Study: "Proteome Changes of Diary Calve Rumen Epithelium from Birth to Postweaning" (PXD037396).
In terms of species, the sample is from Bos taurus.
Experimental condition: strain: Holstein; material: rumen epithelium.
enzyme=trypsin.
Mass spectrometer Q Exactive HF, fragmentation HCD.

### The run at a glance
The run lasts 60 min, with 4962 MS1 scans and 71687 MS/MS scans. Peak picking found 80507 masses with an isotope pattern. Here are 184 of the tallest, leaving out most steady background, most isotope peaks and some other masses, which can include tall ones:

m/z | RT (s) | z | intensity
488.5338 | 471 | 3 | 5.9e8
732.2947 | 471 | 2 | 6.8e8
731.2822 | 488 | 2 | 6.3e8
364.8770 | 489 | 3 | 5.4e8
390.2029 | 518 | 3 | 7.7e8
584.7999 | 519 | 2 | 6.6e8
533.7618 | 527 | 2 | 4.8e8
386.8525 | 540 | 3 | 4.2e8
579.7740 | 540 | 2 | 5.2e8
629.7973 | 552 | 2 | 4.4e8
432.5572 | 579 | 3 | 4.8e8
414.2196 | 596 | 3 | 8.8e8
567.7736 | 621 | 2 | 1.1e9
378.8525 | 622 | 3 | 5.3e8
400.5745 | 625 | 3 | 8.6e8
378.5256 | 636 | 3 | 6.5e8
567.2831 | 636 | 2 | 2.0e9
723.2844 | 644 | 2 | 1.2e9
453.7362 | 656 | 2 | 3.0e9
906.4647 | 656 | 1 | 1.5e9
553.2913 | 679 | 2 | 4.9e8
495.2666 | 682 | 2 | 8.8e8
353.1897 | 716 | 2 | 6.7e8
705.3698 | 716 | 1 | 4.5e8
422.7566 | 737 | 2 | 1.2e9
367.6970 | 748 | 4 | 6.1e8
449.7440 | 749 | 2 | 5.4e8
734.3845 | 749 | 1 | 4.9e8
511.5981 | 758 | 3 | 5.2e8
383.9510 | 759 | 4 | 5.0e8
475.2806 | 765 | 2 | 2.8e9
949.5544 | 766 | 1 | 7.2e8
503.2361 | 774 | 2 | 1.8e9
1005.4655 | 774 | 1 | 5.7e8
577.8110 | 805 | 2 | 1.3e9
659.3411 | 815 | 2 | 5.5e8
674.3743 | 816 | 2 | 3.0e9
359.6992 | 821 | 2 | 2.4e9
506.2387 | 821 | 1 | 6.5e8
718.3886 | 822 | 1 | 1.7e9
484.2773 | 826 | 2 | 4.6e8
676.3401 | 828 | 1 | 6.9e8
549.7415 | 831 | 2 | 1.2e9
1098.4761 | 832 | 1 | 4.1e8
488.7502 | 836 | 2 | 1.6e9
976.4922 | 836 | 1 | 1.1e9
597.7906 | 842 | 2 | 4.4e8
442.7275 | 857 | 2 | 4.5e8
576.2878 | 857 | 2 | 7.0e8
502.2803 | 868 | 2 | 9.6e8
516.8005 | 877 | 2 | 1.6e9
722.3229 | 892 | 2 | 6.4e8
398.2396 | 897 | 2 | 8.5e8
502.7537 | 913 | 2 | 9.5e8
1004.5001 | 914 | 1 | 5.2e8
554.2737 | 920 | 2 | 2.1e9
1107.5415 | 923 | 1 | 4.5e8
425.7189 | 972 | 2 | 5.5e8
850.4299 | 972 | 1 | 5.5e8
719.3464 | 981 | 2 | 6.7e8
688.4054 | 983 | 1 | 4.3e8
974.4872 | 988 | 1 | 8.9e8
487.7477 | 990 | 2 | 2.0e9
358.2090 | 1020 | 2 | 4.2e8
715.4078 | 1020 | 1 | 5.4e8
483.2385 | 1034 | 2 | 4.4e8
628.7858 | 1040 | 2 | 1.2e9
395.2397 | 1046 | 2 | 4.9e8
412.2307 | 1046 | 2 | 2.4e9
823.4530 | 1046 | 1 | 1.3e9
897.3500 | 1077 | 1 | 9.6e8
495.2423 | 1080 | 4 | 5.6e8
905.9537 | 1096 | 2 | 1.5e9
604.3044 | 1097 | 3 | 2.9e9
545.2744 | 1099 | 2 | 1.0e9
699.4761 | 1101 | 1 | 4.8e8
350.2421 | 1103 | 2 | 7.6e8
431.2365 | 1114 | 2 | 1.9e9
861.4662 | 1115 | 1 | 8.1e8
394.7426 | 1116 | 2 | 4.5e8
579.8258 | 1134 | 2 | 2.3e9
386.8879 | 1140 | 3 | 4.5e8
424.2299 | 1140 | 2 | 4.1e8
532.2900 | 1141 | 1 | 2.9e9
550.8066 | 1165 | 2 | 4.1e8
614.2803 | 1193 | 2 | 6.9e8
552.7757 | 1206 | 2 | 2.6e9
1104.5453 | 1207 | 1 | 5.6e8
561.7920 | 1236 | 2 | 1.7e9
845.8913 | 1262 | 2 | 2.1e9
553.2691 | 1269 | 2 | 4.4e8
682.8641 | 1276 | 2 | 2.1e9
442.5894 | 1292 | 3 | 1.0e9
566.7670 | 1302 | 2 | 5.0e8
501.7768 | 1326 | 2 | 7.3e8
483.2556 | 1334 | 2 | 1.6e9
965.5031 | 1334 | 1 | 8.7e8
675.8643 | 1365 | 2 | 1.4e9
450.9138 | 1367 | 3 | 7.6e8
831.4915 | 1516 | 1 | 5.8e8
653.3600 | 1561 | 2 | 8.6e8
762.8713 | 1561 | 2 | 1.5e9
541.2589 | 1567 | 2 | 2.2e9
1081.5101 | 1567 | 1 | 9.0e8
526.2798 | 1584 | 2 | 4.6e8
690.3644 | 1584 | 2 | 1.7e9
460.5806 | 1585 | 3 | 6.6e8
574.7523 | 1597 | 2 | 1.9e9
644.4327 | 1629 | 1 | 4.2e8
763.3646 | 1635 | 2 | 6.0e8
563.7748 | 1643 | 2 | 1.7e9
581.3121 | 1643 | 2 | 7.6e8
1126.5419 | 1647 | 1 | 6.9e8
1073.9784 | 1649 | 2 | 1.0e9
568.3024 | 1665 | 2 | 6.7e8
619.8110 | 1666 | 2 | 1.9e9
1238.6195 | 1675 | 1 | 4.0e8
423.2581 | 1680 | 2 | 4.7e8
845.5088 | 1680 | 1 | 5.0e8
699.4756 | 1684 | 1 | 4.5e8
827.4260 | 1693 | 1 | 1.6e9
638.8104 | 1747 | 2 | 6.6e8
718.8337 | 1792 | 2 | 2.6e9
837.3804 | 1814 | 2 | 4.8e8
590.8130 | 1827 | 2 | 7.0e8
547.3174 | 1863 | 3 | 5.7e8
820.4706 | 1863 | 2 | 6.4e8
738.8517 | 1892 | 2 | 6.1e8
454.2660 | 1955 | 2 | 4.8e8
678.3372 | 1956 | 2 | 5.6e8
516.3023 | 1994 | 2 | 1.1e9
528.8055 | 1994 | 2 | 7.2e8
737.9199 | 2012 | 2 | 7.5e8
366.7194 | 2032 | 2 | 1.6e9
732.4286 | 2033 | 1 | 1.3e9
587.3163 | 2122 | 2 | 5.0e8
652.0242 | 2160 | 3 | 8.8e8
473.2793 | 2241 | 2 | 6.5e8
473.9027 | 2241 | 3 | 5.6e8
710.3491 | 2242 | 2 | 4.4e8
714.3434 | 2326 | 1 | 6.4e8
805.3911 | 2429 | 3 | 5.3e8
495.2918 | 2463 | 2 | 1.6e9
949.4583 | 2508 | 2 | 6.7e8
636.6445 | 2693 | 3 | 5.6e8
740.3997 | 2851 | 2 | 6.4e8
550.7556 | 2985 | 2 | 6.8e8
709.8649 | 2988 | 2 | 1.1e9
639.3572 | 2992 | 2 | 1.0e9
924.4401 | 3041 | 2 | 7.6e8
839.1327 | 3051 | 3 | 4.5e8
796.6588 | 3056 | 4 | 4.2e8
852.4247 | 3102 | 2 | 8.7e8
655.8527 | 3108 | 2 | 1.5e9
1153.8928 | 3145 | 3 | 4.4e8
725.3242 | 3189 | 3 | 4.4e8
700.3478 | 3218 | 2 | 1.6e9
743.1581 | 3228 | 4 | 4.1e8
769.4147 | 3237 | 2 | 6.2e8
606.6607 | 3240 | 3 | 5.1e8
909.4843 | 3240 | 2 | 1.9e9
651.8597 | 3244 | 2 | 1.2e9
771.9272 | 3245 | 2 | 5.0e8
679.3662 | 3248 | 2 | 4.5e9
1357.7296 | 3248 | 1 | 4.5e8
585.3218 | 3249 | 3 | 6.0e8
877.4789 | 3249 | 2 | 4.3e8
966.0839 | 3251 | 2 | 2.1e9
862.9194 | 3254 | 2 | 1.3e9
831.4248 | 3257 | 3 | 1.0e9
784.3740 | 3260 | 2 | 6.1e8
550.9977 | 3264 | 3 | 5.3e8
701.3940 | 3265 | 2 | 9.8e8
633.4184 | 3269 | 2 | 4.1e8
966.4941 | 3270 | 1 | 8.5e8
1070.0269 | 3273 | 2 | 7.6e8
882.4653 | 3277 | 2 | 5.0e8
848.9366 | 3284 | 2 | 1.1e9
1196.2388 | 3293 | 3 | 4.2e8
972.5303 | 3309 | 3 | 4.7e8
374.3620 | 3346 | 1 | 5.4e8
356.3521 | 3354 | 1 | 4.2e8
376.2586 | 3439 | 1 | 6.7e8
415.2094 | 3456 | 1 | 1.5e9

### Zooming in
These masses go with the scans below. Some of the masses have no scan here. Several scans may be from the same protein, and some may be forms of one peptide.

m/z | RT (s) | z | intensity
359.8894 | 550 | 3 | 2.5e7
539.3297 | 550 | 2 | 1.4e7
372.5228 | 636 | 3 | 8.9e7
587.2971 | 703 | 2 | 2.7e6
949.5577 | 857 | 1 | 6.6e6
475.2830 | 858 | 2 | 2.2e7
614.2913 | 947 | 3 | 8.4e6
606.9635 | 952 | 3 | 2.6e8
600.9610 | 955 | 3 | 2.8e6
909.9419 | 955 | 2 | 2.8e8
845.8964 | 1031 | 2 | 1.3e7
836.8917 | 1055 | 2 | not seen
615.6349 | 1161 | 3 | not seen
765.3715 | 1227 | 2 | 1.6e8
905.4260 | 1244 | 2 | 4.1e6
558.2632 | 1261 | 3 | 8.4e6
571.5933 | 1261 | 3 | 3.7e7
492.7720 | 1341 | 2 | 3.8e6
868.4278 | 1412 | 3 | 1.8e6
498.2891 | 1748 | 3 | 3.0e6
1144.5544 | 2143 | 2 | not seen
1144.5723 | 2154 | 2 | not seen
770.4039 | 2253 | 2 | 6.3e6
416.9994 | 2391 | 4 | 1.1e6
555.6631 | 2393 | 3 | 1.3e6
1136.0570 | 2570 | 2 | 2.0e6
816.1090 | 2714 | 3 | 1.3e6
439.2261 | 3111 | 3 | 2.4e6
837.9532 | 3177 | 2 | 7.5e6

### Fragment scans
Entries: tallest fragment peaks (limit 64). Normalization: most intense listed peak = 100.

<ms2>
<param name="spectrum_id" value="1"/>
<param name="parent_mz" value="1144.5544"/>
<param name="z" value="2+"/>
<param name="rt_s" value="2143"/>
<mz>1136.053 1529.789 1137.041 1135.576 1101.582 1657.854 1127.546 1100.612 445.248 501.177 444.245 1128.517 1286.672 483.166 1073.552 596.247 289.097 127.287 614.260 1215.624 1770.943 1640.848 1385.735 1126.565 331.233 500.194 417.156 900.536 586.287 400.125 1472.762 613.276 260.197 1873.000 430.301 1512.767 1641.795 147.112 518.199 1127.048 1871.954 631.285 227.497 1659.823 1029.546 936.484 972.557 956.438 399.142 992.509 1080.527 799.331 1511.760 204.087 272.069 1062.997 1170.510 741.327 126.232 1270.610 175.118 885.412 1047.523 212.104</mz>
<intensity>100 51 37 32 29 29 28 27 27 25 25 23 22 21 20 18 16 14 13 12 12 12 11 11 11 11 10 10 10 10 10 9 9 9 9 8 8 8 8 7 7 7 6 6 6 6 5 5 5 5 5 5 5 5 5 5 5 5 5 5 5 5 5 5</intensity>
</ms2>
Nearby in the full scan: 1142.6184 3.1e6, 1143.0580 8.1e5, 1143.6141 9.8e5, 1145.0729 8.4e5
Fragment ions: y1 +K 147.112, y2 +L 260.197, y3 +A 331.233, y4 +V 430.301, y8 900.536, y10 +AE 1100.612, y11 +D 1215.624, y12 +A 1286.672, y13 +V 1385.735, y14 +S 1472.762, y15 +G 1529.789, y16 +Q 1657.854, y17 +L 1770.943, y18 +T 1871.954, y18^2+ 936.484, y20^2+ +C(cam)Q 1080.527, b2 +QC(cam) 289.097, b3 +Q 417.156, b4 +T 518.199, b5 +L 631.285, y15-H2O 1511.760, y15-NH3 1512.767, y16-NH3 1640.848, b2-NH3 272.069, b3-H2O 399.142, b3-NH3 400.125, b4-H2O 500.194, b4-NH3 501.177, b5-H2O 613.276, b5-NH3 614.260, b6-H2O 741.327, b7-NH3 799.331, b11-H2O 1170.510, b20-NH3^2+ 1062.997, prec-H2O^2+ 1135.576, prec-NH3^2+ 1136.053
Best hit: QC(cam)QTLQGSVADAEQRGEVALK
Confidence: probable

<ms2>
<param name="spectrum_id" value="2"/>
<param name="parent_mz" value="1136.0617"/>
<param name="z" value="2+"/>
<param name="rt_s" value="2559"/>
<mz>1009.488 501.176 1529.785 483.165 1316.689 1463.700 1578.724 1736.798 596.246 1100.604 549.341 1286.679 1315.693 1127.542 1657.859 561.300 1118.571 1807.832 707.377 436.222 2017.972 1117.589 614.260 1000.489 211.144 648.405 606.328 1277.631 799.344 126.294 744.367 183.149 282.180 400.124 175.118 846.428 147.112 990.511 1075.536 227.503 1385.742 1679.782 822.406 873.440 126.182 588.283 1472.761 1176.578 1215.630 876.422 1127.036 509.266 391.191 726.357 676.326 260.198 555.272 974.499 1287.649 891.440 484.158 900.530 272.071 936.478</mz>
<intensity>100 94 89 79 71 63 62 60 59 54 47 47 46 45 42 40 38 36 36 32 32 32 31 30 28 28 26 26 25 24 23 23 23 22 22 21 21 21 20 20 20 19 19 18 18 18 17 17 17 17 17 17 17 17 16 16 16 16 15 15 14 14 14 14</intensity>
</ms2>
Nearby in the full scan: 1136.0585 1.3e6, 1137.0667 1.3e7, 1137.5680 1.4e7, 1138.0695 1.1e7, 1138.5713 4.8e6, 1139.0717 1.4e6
Compared with scan 1, this peptide measures about 16.99 Da lighter. Recurring here: that scan's y10, y11, y12, y13, y14, y15, y16 and y18^2+.
Fragment ions: y1 +K 147.112, y2 +L 260.198, y8 900.530, y10 +AE 1100.604, y11 +D 1215.630, y12 +A 1286.679, y13 +V 1385.742, y14 +S 1472.761, y15 +G 1529.785, y16 +Q 1657.859, y18^2+ +TL 936.478, b2 +(pyro)-QC(cam) 272.071, b3 +Q 400.124, b4 +T 501.176, b5 +L 614.260, b7 +QG 799.344, b4-H2O 483.165, b4-NH3 484.158, b5-H2O 596.246, prec-H2O^2+ 1127.036, prec-NH3^2+ 1127.542
Best hit: (pyro)-QC(cam)QTLQGSVADAEQRGEVALK
Confidence: secure

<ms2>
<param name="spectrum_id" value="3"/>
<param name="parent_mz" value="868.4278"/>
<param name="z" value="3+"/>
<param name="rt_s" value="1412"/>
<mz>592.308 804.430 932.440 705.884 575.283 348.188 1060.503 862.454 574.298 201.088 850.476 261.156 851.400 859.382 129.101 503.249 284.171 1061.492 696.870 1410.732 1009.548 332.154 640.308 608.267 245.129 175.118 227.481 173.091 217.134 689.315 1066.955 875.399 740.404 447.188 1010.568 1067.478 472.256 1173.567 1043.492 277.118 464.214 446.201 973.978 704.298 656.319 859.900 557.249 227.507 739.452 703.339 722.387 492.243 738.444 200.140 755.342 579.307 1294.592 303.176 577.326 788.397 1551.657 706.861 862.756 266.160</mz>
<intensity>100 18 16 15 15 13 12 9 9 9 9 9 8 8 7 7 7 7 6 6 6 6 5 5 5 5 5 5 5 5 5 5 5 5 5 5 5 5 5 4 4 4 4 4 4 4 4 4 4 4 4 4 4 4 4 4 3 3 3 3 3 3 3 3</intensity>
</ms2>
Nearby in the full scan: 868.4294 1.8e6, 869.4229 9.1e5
Fragment ions: y1 +R 175.118, y2 +Q 303.176, y4 +AE 503.249, y6 +AD 689.315, y7 +V 788.397, y8 +S 875.399, y9 +G 932.440, y10 +Q 1060.503, y11 +L 1173.567, y17^2+ 973.978, b2 +AE 201.088, b5 +IEN 557.249, b6 +V 656.319, y10-NH3 1043.492, a2 173.091
Best hit: AEIENVKKQC(cam)QTLQGSVADAEQR picked at isotope +1
Confidence: favoured
Alternatives: AEIENVKKQ(deam)C(cam)QTLQGSVADAEQR (outside chance); AEIENVKKQC(cam)Q(deam)TLQGSVADAEQR (outside chance)

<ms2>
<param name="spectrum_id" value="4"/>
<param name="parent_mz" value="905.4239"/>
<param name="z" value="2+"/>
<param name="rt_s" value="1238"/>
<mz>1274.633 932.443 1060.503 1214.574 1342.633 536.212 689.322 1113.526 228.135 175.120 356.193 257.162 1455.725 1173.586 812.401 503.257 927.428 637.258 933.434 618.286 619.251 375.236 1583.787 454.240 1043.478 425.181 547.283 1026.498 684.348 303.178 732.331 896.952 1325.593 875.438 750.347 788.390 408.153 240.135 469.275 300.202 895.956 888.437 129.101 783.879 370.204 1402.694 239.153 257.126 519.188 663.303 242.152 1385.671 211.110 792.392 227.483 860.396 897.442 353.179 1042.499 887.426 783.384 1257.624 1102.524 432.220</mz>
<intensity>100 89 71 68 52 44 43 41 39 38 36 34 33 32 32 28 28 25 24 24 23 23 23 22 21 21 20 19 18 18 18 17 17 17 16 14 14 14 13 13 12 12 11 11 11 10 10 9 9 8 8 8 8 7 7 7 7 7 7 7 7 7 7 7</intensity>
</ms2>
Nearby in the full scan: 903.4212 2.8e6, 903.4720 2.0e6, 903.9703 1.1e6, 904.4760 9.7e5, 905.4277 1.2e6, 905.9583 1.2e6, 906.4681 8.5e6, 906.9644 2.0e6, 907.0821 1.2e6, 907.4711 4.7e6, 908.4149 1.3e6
Fragment ions: y1 +R 175.120, y2 +Q 303.178, y3 +E 432.220, y4 +A 503.257, y5 +D 618.286, y6 +A 689.322, y7 +V 788.390, y9 +GS 932.443, y10 +Q 1060.503, y11 +L 1173.586, y12 +T 1274.633, y13 +Q 1402.694, b2 +KQ 257.162, b3 +C(triox) 408.153, b4 +Q 536.212, b5 +T 637.258, b6 +L 750.347, y10-H2O 1042.499, y10-NH3 1043.478, y13-NH3 1385.671, b2-H2O 239.153, b2-NH3 240.135, b4-NH3 519.188, b5-H2O 619.251, b6-H2O 732.331, b7-H2O 860.396, LQ internal 242.152
Best hit: KQC(triox)QTLQGSVADAEQR
Confidence: probable

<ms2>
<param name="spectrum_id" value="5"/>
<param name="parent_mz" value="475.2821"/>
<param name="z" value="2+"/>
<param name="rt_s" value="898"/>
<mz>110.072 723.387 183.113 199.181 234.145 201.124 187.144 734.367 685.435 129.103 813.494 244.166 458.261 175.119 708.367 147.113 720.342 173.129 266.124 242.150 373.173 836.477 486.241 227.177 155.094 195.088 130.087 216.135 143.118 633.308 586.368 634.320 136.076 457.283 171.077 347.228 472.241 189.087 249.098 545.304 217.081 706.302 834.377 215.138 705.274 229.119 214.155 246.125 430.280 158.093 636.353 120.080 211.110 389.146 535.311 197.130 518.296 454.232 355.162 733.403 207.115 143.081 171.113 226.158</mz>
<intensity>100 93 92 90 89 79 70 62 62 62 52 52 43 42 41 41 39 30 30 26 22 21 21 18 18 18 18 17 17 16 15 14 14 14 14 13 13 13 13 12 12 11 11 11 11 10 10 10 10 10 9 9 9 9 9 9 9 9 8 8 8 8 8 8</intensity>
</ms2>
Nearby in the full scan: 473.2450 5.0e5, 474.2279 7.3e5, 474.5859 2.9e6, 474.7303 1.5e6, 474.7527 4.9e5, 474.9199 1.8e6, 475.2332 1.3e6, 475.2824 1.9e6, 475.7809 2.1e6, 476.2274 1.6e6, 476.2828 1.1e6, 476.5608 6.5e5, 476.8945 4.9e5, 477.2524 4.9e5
Fragment ions: y1 +K 147.113, y2 +S 234.145, y5 +TTV 535.311, y6 +T 636.353, y7 +S 723.387, y8 +I 836.477, b2 +II 227.177, y1-H2O 129.103, y1-NH3 130.087, y2-H2O 216.135, a2 199.181
Best hit: IISTTTVSK
Confidence: secure

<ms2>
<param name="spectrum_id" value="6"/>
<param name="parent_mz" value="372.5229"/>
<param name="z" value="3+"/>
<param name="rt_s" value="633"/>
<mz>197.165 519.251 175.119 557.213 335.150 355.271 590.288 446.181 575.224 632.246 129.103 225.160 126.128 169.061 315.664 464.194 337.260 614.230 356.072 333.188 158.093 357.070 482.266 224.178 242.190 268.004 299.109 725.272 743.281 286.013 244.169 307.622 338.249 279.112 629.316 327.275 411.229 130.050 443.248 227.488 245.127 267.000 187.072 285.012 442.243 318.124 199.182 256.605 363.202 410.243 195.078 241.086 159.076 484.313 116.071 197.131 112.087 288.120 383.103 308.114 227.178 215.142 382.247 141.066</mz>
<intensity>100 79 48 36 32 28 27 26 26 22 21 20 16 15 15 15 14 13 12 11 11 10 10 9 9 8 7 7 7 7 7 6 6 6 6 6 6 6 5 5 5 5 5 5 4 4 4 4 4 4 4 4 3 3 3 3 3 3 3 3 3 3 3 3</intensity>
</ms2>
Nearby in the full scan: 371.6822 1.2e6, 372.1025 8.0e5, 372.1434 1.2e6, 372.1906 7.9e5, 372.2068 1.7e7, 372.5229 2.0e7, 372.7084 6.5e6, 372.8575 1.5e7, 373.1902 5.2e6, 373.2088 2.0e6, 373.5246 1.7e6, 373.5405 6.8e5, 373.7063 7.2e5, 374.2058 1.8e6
Fragment ions: y1 +R 175.119, y2 +C(cam) 335.150, y3 +E 464.194, y4 +E(-h2o) 575.224, y4^2+ 288.120, y5 +G 632.246, b3 +KLL 355.271, b4 +E 484.313, y1-NH3 158.093, y2-NH3 318.124, y3-H2O 446.181, y4-H2O 557.213, y4-H2O^2+ 279.112, y5-H2O 614.230, y5-H2O^2+ 307.622, y5-NH3^2+ 308.114, y6-H2O 743.281, b2-H2O 224.178, b2-NH3 225.160, b3-H2O 337.260, a3 327.275, GE(-h2o)-CO internal 141.066, EG-CO internal 159.076, GE(-h2o) internal 169.061, EG internal 187.072, LL-CO internal 199.182, LL internal 227.178, imm. R-NH3 112.087
Best hit: KLLEGE(-h2o)EC(cam)R
Confidence: probable

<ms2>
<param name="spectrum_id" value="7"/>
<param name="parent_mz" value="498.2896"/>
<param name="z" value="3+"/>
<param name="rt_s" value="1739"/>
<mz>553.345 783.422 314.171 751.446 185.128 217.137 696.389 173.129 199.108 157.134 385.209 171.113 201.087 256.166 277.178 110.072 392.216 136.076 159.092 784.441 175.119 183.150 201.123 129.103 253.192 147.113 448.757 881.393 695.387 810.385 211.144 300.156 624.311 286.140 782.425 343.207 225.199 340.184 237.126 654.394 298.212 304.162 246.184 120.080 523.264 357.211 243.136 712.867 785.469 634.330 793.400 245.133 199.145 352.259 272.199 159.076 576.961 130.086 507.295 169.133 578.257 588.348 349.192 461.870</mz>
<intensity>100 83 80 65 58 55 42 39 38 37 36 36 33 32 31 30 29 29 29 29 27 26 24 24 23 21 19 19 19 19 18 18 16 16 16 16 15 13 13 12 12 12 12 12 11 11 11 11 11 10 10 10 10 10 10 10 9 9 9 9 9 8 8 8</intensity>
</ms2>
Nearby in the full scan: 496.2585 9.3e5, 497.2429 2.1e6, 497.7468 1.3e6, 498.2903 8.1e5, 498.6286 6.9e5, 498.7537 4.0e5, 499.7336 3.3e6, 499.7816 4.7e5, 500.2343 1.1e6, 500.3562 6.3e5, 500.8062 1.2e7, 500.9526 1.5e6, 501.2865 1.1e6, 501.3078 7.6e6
Fragment ions: y1 +K 147.113, y2 +V 246.184, y5 +GGF 507.295, y1-H2O 129.103, y1-NH3 130.086, b4-H2O 349.192, imm. F 120.080
Best hit: ATPPIPSKPPGGFVK
Confidence: uncertain

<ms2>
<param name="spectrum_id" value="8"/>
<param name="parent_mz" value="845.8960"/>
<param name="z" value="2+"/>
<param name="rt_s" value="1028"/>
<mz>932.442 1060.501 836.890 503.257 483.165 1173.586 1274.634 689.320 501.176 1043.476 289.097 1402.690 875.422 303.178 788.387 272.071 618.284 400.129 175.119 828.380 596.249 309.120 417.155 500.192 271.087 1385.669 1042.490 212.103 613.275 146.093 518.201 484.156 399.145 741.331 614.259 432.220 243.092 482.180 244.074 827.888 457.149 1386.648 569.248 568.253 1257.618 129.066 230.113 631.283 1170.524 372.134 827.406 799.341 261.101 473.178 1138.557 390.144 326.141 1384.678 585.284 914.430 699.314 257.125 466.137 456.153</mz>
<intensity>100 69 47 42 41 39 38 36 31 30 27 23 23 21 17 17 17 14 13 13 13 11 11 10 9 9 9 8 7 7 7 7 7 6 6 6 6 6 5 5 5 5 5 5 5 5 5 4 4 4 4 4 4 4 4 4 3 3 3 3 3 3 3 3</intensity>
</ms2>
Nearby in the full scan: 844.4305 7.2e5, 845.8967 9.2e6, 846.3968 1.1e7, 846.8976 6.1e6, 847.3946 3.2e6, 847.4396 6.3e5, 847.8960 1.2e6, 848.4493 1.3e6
Compared with scan 1, this peptide measures about 597.32 Da lighter. Shared peaks include scan 1's b2, b3, b4 and b5. Shifted by that mass: that scan's y18 to 1274.634 (y12 here).
Fragment ions: y1 +R 175.119, y2 +Q 303.178, y3 +E 432.220, y4 +A 503.257, y5 +D 618.284, y6 +A 689.320, y7 +V 788.387, y8 +S 875.422, y9 +G 932.442, y10 +Q 1060.501, y11 +L 1173.586, y12 +T 1274.634, y13 +Q 1402.690, b2 +QC(cam) 289.097, b3 +Q 417.155, b4 +T 518.201, b5 +L 631.283, y9-H2O 914.430, y10-H2O 1042.490, y10-NH3 1043.476, y13-H2O 1384.678, y13-NH3 1385.669, b2-H2O 271.087, b2-NH3 272.071, b3-H2O 399.145, b3-NH3 400.129, b4-H2O 500.192, b4-NH3 501.176, b5-H2O 613.275, b5-NH3 614.259, b6-H2O 741.331, b7-NH3 799.341, b11-H2O 1170.524, a2 261.101, prec-H2O^2+ 836.890, QT-H2O internal 212.103, QT internal 230.113, C(cam)QT-H2O internal 372.134, C(cam)QT internal 390.144
Best hit: QC(cam)QTLQGSVADAEQR
Confidence: secure

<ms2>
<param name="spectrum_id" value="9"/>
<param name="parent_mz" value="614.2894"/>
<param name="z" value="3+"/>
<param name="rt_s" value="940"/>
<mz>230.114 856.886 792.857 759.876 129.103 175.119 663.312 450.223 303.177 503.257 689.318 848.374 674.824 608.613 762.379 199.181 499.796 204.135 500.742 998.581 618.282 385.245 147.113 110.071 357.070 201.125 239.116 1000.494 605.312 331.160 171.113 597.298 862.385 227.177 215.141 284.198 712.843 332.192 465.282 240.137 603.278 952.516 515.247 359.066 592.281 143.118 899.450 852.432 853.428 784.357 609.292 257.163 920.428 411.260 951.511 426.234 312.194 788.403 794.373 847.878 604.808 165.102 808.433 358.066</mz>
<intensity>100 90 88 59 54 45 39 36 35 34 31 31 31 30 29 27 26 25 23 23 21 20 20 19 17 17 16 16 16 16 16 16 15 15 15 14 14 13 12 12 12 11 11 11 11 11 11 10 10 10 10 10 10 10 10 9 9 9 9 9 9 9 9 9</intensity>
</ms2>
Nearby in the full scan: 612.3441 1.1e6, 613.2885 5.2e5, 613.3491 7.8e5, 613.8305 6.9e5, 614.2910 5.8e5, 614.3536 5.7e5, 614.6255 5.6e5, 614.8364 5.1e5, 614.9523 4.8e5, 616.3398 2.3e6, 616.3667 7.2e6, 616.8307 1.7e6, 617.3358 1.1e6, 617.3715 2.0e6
Fragment ions: nothing assigned
Best hit: unassigned

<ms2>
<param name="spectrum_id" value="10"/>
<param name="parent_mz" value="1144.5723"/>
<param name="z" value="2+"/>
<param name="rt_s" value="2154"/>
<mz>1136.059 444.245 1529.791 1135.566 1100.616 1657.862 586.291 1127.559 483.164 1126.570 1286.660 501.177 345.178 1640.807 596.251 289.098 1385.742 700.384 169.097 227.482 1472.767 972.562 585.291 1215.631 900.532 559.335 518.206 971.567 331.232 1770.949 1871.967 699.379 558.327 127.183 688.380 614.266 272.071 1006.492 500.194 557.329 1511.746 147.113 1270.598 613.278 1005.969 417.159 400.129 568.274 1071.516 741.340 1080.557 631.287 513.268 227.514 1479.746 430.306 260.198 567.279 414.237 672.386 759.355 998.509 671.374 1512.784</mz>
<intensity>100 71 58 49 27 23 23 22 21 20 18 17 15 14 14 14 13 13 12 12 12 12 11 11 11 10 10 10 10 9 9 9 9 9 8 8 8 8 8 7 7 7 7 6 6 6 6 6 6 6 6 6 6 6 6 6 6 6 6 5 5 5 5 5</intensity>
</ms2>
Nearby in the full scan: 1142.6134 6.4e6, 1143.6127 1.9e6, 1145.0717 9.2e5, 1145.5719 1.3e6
Same precursor as scan 1 and at about the same time. Shared peaks include that scan's y11, y12, y13, y14, y15, y16, y17 and y18.
Fragment ions: y1 +K 147.113, y2 +L 260.198, y3 +A 331.232, y4 +V 430.306, y5 +E 559.335, y8 +QRG 900.532, y10 +AE 1100.616, y11 +D 1215.631, y12 +A 1286.660, y13 +V 1385.742, y14 +S 1472.767, y15 +G 1529.791, y16 +Q 1657.862, y17 +L 1770.949, y18 +T 1871.967, y20^2+ +C(cam)Q 1080.557, b2 +QC(cam) 289.098, b3 +Q 417.159, b4 +T 518.206, b5 +L 631.287, b6 +Q 759.355, b20^2+ 1071.516, y15-NH3 1512.784, y16-NH3 1640.807, b2-NH3 272.071, b3-NH3 400.129, b4-H2O 500.194, b4-NH3 501.177, b5-H2O 613.278, b5-NH3 614.266, b6-H2O 741.340, b19-H2O^2+ 1005.969, prec-H2O^2+ 1135.566, prec-NH3^2+ 1136.059
Best hit: QC(cam)QTLQGSVADAEQRGEVALK
Confidence: secure

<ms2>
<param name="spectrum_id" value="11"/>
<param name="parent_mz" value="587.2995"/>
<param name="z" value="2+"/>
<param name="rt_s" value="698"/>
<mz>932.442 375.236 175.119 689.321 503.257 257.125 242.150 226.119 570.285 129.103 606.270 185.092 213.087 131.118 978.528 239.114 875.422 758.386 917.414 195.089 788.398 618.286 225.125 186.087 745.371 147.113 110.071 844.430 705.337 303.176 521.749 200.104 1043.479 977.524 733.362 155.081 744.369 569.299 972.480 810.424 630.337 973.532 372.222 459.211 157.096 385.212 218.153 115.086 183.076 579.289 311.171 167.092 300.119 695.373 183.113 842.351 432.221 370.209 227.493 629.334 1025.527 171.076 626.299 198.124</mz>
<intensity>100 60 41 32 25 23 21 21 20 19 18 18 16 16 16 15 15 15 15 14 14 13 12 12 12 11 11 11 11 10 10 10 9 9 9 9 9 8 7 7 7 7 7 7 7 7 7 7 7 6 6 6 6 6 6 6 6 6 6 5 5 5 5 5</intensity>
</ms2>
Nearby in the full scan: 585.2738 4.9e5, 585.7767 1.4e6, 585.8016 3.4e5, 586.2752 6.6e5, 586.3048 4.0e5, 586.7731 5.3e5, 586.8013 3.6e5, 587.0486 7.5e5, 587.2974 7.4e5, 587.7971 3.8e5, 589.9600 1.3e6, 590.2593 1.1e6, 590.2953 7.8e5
Compared with scan 8, the neutral mass is about 517.19 Da lighter. Shared peaks include scan 8's y2, y3, y4, y5, y6, y7, y8 and y9.
Fragment ions: y1 +R 175.119, y2 +Q 303.176, y3 +E 432.221, y4 +A 503.257, y5 +D 618.286, y6 +A 689.321, y7 +V 788.398, y8 +S 875.422, y9 +G 932.442, b2 +LQ 242.150, y10-NH3 1043.479, y10-H2O^2+ 521.749, b2-NH3 225.125
Best hit: LQGSVADAEQR
Confidence: secure

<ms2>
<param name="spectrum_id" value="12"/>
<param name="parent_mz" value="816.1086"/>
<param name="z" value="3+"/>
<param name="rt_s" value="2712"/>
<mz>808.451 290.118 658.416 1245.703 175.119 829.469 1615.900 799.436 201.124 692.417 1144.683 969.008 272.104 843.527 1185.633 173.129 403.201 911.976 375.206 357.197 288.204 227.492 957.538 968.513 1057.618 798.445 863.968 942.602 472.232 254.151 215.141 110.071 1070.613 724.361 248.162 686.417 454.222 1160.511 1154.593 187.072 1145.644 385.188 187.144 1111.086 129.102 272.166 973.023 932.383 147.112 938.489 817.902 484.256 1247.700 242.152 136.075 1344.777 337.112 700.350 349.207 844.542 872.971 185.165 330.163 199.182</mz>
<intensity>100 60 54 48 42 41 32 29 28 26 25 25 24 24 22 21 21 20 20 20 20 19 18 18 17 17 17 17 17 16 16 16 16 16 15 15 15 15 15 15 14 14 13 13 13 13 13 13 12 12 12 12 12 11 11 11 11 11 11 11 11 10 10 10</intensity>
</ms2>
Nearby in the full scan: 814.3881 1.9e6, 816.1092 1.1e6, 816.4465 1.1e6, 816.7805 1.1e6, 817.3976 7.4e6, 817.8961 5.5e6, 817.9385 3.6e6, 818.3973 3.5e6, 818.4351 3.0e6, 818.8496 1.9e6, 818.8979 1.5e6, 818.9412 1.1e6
Fragment ions: y1 +K 147.112, y2 +T 248.162, y3 +T 349.207, y6 +PVL 658.416, y8 +GK 843.527, y9 +V 942.602, y10 +D 1057.618, y12 +TS 1245.703, y13 +V 1344.777, y16 +PSS 1615.900, y16^2+ 808.451, y17^2+ +E 872.971, y19^2+ +SL 973.023, b3 +MGT 290.118, b4 +L 403.201, y1-H2O 129.102, y16-H2O^2+ 799.436, y17-H2O^2+ 863.968, b3-H2O 272.104, b4-H2O 385.188, b5-H2O 484.256, a4 375.206, SL-CO internal 173.129, TL-CO internal 187.144, SL internal 201.124, TL internal 215.141
Best hit: MGTLVSLEPSSVTSDVGKPVLTTK
Confidence: secure

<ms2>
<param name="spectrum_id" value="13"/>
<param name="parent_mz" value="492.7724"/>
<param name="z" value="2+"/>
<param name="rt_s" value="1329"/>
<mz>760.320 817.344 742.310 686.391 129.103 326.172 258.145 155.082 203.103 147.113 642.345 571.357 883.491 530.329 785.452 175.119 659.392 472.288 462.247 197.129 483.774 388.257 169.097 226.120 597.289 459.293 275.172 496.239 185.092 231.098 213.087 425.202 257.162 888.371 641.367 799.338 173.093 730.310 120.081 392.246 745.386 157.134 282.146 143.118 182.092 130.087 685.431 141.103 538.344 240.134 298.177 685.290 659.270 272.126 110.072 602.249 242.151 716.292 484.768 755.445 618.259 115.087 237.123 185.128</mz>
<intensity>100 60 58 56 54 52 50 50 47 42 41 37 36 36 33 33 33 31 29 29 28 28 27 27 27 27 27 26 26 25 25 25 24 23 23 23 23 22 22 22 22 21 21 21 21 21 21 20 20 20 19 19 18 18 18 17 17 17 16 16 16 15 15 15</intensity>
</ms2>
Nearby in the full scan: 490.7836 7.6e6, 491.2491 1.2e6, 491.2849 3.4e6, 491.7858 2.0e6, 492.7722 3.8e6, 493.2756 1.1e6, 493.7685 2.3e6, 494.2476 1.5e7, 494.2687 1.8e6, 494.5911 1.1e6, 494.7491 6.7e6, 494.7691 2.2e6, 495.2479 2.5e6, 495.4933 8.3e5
Fragment ions: y1 +K 147.113, y2 +Q 275.172, y3 +L 388.257, y4 +A 459.293, y5 +A 530.329, y6 +E(-h2o) 641.367, y8 +EL 883.491, b2 +TE 231.098, b6 597.289, y1-H2O 129.103, y1-NH3 130.087, y2-H2O 257.162, y2-NH3 258.145, b2-H2O 213.087, b3-H2O 326.172, a2 203.103, prec-H2O^2+ 483.774, ELE(-h2o)A internal 425.202
Best hit: TELE(-h2o)AALQK
Confidence: favoured

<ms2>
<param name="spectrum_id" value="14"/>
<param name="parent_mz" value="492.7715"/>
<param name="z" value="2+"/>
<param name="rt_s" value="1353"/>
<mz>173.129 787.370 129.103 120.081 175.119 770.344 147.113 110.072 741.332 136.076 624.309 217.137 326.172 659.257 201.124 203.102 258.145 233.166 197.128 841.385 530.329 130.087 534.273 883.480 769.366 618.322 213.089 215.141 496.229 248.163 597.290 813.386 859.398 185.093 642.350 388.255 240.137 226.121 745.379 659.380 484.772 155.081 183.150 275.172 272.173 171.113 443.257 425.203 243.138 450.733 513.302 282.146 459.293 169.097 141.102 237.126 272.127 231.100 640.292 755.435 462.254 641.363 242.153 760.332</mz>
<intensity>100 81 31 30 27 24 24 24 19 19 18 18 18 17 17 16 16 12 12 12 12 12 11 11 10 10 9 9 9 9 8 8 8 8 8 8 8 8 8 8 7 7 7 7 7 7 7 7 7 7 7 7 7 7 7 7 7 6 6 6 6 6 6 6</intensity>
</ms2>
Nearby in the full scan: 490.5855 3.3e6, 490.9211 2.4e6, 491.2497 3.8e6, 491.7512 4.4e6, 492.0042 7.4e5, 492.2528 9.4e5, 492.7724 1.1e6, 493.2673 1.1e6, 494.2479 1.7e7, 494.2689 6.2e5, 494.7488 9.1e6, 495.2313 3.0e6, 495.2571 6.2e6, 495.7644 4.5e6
Fragment ions: y1 +K 147.113, y2 +Q 275.172, y3 +L 388.255, y4 +A 459.293, y5 +A 530.329, y6 +E 659.380, b2 +T(-h2o)E 213.089, b3 +L 326.172, b6 +EAA 597.290, y1-H2O 129.103, y1-NH3 130.087, y2-NH3 258.145, y5-NH3 513.302, y6-H2O 641.363, y6-NH3 642.350, y7-NH3 755.435, y8-H2O 883.480, a2 185.093
Best hit: T(-h2o)ELEAALQK
Confidence: uncertain
Alternatives: TE(-h2o)LEAALQK (outside chance); TELE(-h2o)AALQK (outside chance)

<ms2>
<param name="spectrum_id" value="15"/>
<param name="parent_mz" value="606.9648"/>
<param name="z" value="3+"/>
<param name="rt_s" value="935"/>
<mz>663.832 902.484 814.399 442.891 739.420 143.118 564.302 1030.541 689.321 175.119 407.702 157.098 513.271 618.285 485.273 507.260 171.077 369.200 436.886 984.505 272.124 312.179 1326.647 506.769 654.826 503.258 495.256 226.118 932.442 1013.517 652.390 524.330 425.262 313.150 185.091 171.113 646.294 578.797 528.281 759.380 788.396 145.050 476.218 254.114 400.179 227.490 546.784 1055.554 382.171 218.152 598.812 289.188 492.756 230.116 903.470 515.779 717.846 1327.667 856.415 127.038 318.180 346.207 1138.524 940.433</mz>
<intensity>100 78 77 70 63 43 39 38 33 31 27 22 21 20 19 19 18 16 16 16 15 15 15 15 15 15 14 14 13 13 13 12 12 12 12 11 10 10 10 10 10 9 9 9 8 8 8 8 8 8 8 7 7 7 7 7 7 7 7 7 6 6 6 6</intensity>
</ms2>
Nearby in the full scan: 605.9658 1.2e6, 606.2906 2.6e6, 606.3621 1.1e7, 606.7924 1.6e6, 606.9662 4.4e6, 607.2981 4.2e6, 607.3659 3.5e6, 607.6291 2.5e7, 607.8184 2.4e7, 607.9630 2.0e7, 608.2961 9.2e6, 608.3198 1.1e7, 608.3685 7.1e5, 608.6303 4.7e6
Compared with scan 4, this peptide measures about 9.04 Da heavier. Shared peaks include scan 4's y1, y4, y5, y6, y7 and y9. Moved by the same mass: scan 4's b5 to 646.294, b6 to 759.380.
Fragment ions: y1 +R 175.119, y4 +AEQ 503.258, y5 +D 618.285, y6 +A 689.321, y7 +V 788.396, y9 +GS 932.442, b5 646.294, b6 +L 759.380
Best hit: KQC(cam)QTLQGSVADAEQR
Confidence: probable

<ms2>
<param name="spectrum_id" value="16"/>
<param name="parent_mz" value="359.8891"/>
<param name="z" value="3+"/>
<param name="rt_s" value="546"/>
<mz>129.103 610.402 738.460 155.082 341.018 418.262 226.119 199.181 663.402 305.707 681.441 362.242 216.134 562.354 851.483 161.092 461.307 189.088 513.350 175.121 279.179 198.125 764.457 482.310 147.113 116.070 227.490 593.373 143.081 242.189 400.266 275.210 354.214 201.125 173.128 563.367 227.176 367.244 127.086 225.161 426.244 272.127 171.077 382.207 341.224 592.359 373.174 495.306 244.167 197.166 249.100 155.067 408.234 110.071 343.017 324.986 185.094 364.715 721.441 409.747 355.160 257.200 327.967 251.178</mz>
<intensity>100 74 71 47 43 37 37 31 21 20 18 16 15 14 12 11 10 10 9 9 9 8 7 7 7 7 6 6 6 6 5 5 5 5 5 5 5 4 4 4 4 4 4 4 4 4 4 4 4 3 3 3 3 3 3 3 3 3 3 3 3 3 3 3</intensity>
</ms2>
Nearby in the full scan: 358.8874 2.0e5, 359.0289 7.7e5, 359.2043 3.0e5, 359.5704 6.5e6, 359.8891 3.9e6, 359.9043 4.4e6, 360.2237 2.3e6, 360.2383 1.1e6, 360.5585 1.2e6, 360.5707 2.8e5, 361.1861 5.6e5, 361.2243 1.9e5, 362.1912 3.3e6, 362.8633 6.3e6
Relative to scan 5, the neutral mass is about 128.10 Da heavier. The peaks in common include that scan's b2 and y1. Shifted by that mass: scan 5's y2 to 362.242 (y3 here), y5 to 663.402 (y6 here), y6 to 764.457 (y7 here), y7 to 851.483 (y8 here).
Fragment ions: y1 +K 147.113, y2 +K 275.210, y3 +S 362.242, y4 +V 461.307, y5 +T 562.354, y6 +T 663.402, y7 +T 764.457, y8 +S 851.483, y8^2+ 426.244, b2 +II 227.176, y1-H2O 129.103, a2 199.181, prec-NH3^3+ 354.214
Best hit: IISTTTVSKK
Confidence: secure
Apparently also in the isolation window: LKPGAPLRPK, charge 3, m/z 359.57; its peaks: y2 244.167, y3 400.266, y4 513.350, y5 610.402, y6 681.441, y7 738.460

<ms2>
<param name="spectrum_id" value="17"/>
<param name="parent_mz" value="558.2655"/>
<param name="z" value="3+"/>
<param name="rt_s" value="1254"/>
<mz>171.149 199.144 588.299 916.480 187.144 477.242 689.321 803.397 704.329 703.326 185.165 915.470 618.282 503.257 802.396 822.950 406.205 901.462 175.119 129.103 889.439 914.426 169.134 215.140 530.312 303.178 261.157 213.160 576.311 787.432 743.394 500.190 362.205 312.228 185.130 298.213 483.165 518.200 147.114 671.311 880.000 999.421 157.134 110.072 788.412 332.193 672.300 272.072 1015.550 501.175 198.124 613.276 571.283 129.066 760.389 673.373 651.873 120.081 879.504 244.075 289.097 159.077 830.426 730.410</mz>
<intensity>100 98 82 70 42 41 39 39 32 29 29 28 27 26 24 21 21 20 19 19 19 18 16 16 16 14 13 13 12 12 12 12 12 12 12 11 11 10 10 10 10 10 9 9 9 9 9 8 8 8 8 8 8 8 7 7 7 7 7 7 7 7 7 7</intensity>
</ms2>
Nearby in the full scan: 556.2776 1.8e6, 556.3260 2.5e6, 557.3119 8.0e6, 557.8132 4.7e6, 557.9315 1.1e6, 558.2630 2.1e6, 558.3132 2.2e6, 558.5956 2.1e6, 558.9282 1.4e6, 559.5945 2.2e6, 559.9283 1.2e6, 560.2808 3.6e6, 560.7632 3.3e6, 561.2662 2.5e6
Compared with scan 8, this peptide measures about 18.00 Da lighter. The peaks in common include scan 8's b2, b4, y1, y2, y4, y5 and y6. Moved by the same mass: scan 8's y9 to 914.426.
Fragment ions: y1 +R 175.119, y2 +Q 303.178, y4 +AE 503.257, y5 +D 618.282, y6 +A 689.321, y9 +GS(-h2o)V 914.426, b2 +QC(cam) 289.097, b4 +QT 518.200, y6-H2O 671.311, y6-NH3 672.300, b2-NH3 272.072, b4-H2O 500.190, b4-NH3 501.175, b5-H2O 613.276
Best hit: QC(cam)QTLQGS(-h2o)VADAEQR
Confidence: favoured

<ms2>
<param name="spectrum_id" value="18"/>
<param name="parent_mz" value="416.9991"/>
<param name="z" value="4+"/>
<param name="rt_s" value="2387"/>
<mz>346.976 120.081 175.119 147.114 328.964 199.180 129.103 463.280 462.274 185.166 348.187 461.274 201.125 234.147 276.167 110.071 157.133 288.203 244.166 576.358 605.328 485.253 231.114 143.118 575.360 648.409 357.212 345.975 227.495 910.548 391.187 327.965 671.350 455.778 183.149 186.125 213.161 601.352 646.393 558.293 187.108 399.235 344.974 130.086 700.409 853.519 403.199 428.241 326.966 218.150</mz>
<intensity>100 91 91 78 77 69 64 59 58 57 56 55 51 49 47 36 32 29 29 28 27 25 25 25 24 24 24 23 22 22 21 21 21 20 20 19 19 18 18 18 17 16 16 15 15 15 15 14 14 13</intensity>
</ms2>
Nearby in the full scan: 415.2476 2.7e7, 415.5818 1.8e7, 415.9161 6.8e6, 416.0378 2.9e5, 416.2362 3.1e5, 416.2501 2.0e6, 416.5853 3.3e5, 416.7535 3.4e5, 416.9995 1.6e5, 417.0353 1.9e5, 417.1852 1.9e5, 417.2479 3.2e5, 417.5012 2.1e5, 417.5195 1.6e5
Fragment ions: y1 +K 147.114, y2 +A 218.150, y5 +HVF 601.352, y6 +V 700.409, y6^3+ 234.147, y8 +PL 910.548, y8^2+ 455.778, y11^3+ +KDE 428.241, b2 +VL 213.161, y1-H2O 129.103, y1-NH3 130.086, y2-NH3 201.125, y3-NH3 348.187, a2 185.166, imm. H 110.071, imm. F 120.081
Best hit: VLLGKDEPLVHVFAK
Confidence: secure

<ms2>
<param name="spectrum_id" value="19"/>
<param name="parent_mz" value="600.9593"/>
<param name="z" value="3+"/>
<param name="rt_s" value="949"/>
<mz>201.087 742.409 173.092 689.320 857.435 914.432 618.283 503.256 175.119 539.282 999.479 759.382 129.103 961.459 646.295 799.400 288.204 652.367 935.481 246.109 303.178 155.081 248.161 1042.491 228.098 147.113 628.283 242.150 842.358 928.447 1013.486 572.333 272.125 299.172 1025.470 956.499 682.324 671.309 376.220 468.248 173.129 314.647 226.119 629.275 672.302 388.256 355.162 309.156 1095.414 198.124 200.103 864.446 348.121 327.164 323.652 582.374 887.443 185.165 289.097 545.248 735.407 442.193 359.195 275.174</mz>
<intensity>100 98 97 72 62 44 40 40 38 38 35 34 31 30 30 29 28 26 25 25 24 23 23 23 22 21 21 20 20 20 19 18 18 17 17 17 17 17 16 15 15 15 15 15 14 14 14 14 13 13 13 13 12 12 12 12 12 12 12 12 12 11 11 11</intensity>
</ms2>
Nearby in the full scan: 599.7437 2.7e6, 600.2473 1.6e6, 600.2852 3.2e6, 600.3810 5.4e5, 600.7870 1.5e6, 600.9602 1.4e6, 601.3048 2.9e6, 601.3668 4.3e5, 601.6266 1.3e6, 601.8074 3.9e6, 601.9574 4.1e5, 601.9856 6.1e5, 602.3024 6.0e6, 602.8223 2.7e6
Relative to scan 15, the neutral mass is about 18.02 Da lighter. Recurring here: scan 15's b5, b6, y1, y4, y5 and y6. Shifted by that mass: scan 15's y9 to 914.432.
Fragment ions: y1 +R 175.119, y2 +Q 303.178, y4 +AE 503.256, y5 +D 618.283, y6 +A 689.320, y9 +GS(-h2o)V 914.432, y10 +Q 1042.491, b4 545.248, b5 +T 646.295, b5^2+ 323.652, b6 +L 759.382, b7 +Q 887.443, b9 +GS(-h2o) 1013.486, y6-H2O 671.309, y6-NH3 672.302, y10-NH3 1025.470, b5-H2O 628.283, b5-NH3 629.275, b5-H2O^2+ 314.647, GS(-h2o)V internal 226.119, LQG internal 299.172, S(-h2o)VAD internal 355.162
Best hit: KQC(cam)QTLQGS(-h2o)VADAEQR
Confidence: probable

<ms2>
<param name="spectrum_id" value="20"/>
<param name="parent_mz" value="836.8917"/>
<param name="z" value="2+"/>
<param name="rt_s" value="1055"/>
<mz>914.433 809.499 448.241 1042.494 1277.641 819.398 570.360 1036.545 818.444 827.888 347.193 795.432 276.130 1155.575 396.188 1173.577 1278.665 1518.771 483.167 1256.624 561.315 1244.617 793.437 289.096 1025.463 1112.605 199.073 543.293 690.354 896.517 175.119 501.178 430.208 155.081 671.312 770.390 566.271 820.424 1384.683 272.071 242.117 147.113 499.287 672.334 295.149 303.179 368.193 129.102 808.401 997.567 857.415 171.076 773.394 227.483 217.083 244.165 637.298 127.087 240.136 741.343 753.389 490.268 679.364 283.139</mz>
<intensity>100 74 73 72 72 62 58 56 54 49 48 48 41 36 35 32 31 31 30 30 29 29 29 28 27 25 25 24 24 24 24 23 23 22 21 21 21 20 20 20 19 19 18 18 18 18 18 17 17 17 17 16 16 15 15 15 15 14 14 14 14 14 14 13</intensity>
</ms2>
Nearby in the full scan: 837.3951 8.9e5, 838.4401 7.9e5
Fragment ions: nothing assigned
Best hit: no peptide assigned

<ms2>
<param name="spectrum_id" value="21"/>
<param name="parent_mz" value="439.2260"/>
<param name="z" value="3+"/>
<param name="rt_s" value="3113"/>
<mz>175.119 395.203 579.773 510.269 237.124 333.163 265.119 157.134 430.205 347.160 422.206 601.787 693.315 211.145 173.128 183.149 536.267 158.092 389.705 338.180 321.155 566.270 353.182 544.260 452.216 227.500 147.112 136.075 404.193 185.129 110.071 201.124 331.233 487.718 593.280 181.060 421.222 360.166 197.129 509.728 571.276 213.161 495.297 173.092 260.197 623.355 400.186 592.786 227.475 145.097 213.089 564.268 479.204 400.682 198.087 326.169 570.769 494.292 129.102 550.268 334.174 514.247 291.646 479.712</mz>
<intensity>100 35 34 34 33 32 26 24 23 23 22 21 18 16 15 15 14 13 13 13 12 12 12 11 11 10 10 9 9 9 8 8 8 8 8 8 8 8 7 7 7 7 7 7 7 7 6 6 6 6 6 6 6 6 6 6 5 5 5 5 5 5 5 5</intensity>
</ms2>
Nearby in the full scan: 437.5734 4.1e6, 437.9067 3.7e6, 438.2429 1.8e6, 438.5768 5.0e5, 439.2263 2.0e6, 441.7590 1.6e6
Fragment ions: y1 +R 175.119, y2 +Y 338.180, y4 +AT 510.269, y5 +I 623.355, y7^2+ +IE(k) 452.216, y8^2+ +D 509.728, y9^2+ +L 566.270, y10^2+ +A 601.787, b2 +LA 185.129, b6 693.315, y1-NH3 158.092, y2-NH3 321.155, y3-H2O 421.222, y3-NH3 422.206, y10-H2O^2+ 592.786, y10-NH3^2+ 593.280, a2 157.134, imm. Y 136.075
Best hit: LALDIEIATYR + a potassium ion in place of a proton (+37.956 Da) (site open)
Confidence: uncertain
Alternatives: LALDLEIATYR + a potassium ion in place of a proton (+37.956 Da) (site open) (uncertain)

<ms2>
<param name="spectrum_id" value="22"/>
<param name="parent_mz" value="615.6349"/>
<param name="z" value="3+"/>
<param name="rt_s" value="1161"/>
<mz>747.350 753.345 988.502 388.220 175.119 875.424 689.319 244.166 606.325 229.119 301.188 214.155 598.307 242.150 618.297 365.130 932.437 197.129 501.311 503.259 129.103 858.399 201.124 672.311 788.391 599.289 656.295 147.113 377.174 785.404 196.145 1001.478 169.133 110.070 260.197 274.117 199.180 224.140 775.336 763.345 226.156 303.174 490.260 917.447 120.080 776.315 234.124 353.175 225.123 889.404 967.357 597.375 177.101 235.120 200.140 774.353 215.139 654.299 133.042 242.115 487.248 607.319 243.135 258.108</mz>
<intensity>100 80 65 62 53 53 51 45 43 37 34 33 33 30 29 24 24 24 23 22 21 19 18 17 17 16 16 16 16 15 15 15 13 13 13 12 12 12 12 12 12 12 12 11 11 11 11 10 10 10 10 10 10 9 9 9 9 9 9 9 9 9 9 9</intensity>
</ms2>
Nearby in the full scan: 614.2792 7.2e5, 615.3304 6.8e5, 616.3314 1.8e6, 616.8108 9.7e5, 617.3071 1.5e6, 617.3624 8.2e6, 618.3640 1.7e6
Fragment ions: nothing assigned
Best hit: unassigned

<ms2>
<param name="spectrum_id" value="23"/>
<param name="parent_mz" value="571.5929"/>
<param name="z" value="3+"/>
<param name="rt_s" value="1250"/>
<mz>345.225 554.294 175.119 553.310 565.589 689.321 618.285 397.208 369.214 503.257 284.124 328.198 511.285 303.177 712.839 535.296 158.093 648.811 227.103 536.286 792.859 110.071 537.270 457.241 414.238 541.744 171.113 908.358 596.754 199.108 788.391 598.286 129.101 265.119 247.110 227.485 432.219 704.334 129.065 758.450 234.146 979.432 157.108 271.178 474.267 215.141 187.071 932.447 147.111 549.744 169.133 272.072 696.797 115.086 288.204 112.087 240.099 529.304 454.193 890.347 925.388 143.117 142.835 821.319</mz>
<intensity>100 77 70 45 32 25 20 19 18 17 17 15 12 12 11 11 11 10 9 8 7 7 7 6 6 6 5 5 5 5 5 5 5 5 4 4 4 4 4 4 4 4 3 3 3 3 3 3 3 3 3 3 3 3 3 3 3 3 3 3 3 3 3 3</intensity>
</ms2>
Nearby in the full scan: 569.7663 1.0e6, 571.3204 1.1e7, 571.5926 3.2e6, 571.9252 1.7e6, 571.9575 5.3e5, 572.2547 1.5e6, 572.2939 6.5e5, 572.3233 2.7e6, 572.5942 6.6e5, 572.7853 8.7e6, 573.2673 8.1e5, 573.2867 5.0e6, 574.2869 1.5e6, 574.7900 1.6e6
Fragment ions: nothing assigned
Best hit: no peptide assigned

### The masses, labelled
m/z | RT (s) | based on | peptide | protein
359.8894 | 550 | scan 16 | IISTTTVSKK | KRT4
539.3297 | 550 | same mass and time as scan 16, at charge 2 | IISTTTVSKK | KRT4
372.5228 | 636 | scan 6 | KLLEGE(-h2o)EC(cam)R | KRT4 (or a close relative)
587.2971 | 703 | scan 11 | LQGSVADAEQR | KRT4
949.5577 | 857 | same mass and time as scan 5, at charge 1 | IISTTTVSK | KRT4
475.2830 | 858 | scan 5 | IISTTTVSK | KRT4
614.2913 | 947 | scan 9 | unknown | -
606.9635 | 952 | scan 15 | KQC(cam)QTLQGSVADAEQR | KRT4
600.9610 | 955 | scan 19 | KQC(cam)QTLQGS(-h2o)VADAEQR | KRT4
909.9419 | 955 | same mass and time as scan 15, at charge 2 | KQC(cam)QTLQGSVADAEQR | KRT4
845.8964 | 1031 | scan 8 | QC(cam)QTLQGSVADAEQR | KRT4
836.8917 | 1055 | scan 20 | unknown | -
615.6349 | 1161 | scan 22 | unknown | -
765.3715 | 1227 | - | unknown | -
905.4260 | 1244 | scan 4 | KQC(triox)QTLQGSVADAEQR | KRT4
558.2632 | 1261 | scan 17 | QC(cam)QTLQGS(-h2o)VADAEQR (uncertain) | KRT4, if the peptide is right
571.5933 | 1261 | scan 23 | unknown | -
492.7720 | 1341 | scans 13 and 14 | TELE(-h2o)AALQK (uncertain) | KRT4, if the peptide is right
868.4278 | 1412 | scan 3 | AEIENVKKQC(cam)QTLQGSVADAEQR picked at isotope +1 (uncertain) | KRT4
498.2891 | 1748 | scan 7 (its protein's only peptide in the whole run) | ATPPIPSKPPGGFVK (uncertain) | SH3PXD2A, if the peptide is right (rests on one peptide)
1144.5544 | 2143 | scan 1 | QC(cam)QTLQGSVADAEQRGEVALK | KRT4
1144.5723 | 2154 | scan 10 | QC(cam)QTLQGSVADAEQRGEVALK | KRT4
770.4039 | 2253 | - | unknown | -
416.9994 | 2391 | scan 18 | VLLGKDEPLVHVFAK | PSMG3
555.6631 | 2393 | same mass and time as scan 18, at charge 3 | VLLGKDEPLVHVFAK | PSMG3
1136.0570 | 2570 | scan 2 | (pyro)-QC(cam)QTLQGSVADAEQRGEVALK | KRT4
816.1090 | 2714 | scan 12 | MGTLVSLEPSSVTSDVGKPVLTTK | PSMG3
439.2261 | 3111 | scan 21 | LALDIEIATYR + a potassium ion in place of a proton (+37.956 Da) (site open) (I or L uncertain) | KRT4 (or a close relative)
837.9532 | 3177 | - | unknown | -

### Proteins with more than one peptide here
- Scans 1, 2, 3, 4, 5, 6, 8, 10, 11, 14, 15, 16, 19 and 21: 10 peptides of KRT4 protein (KRT4, A4IFP2). These scans cover residues 377-405, 412-420, 440-459 and 537-546 of its 549 residues. 2 of the peptides could also come from a close relative. Scans 13 and 17 may belong here too.
- Scans 12 and 18: 2 peptides of Proteasome assembly chaperone 3 (PSMG3, Q2NKS3). These scans cover residues 42-80 of its 122 residues.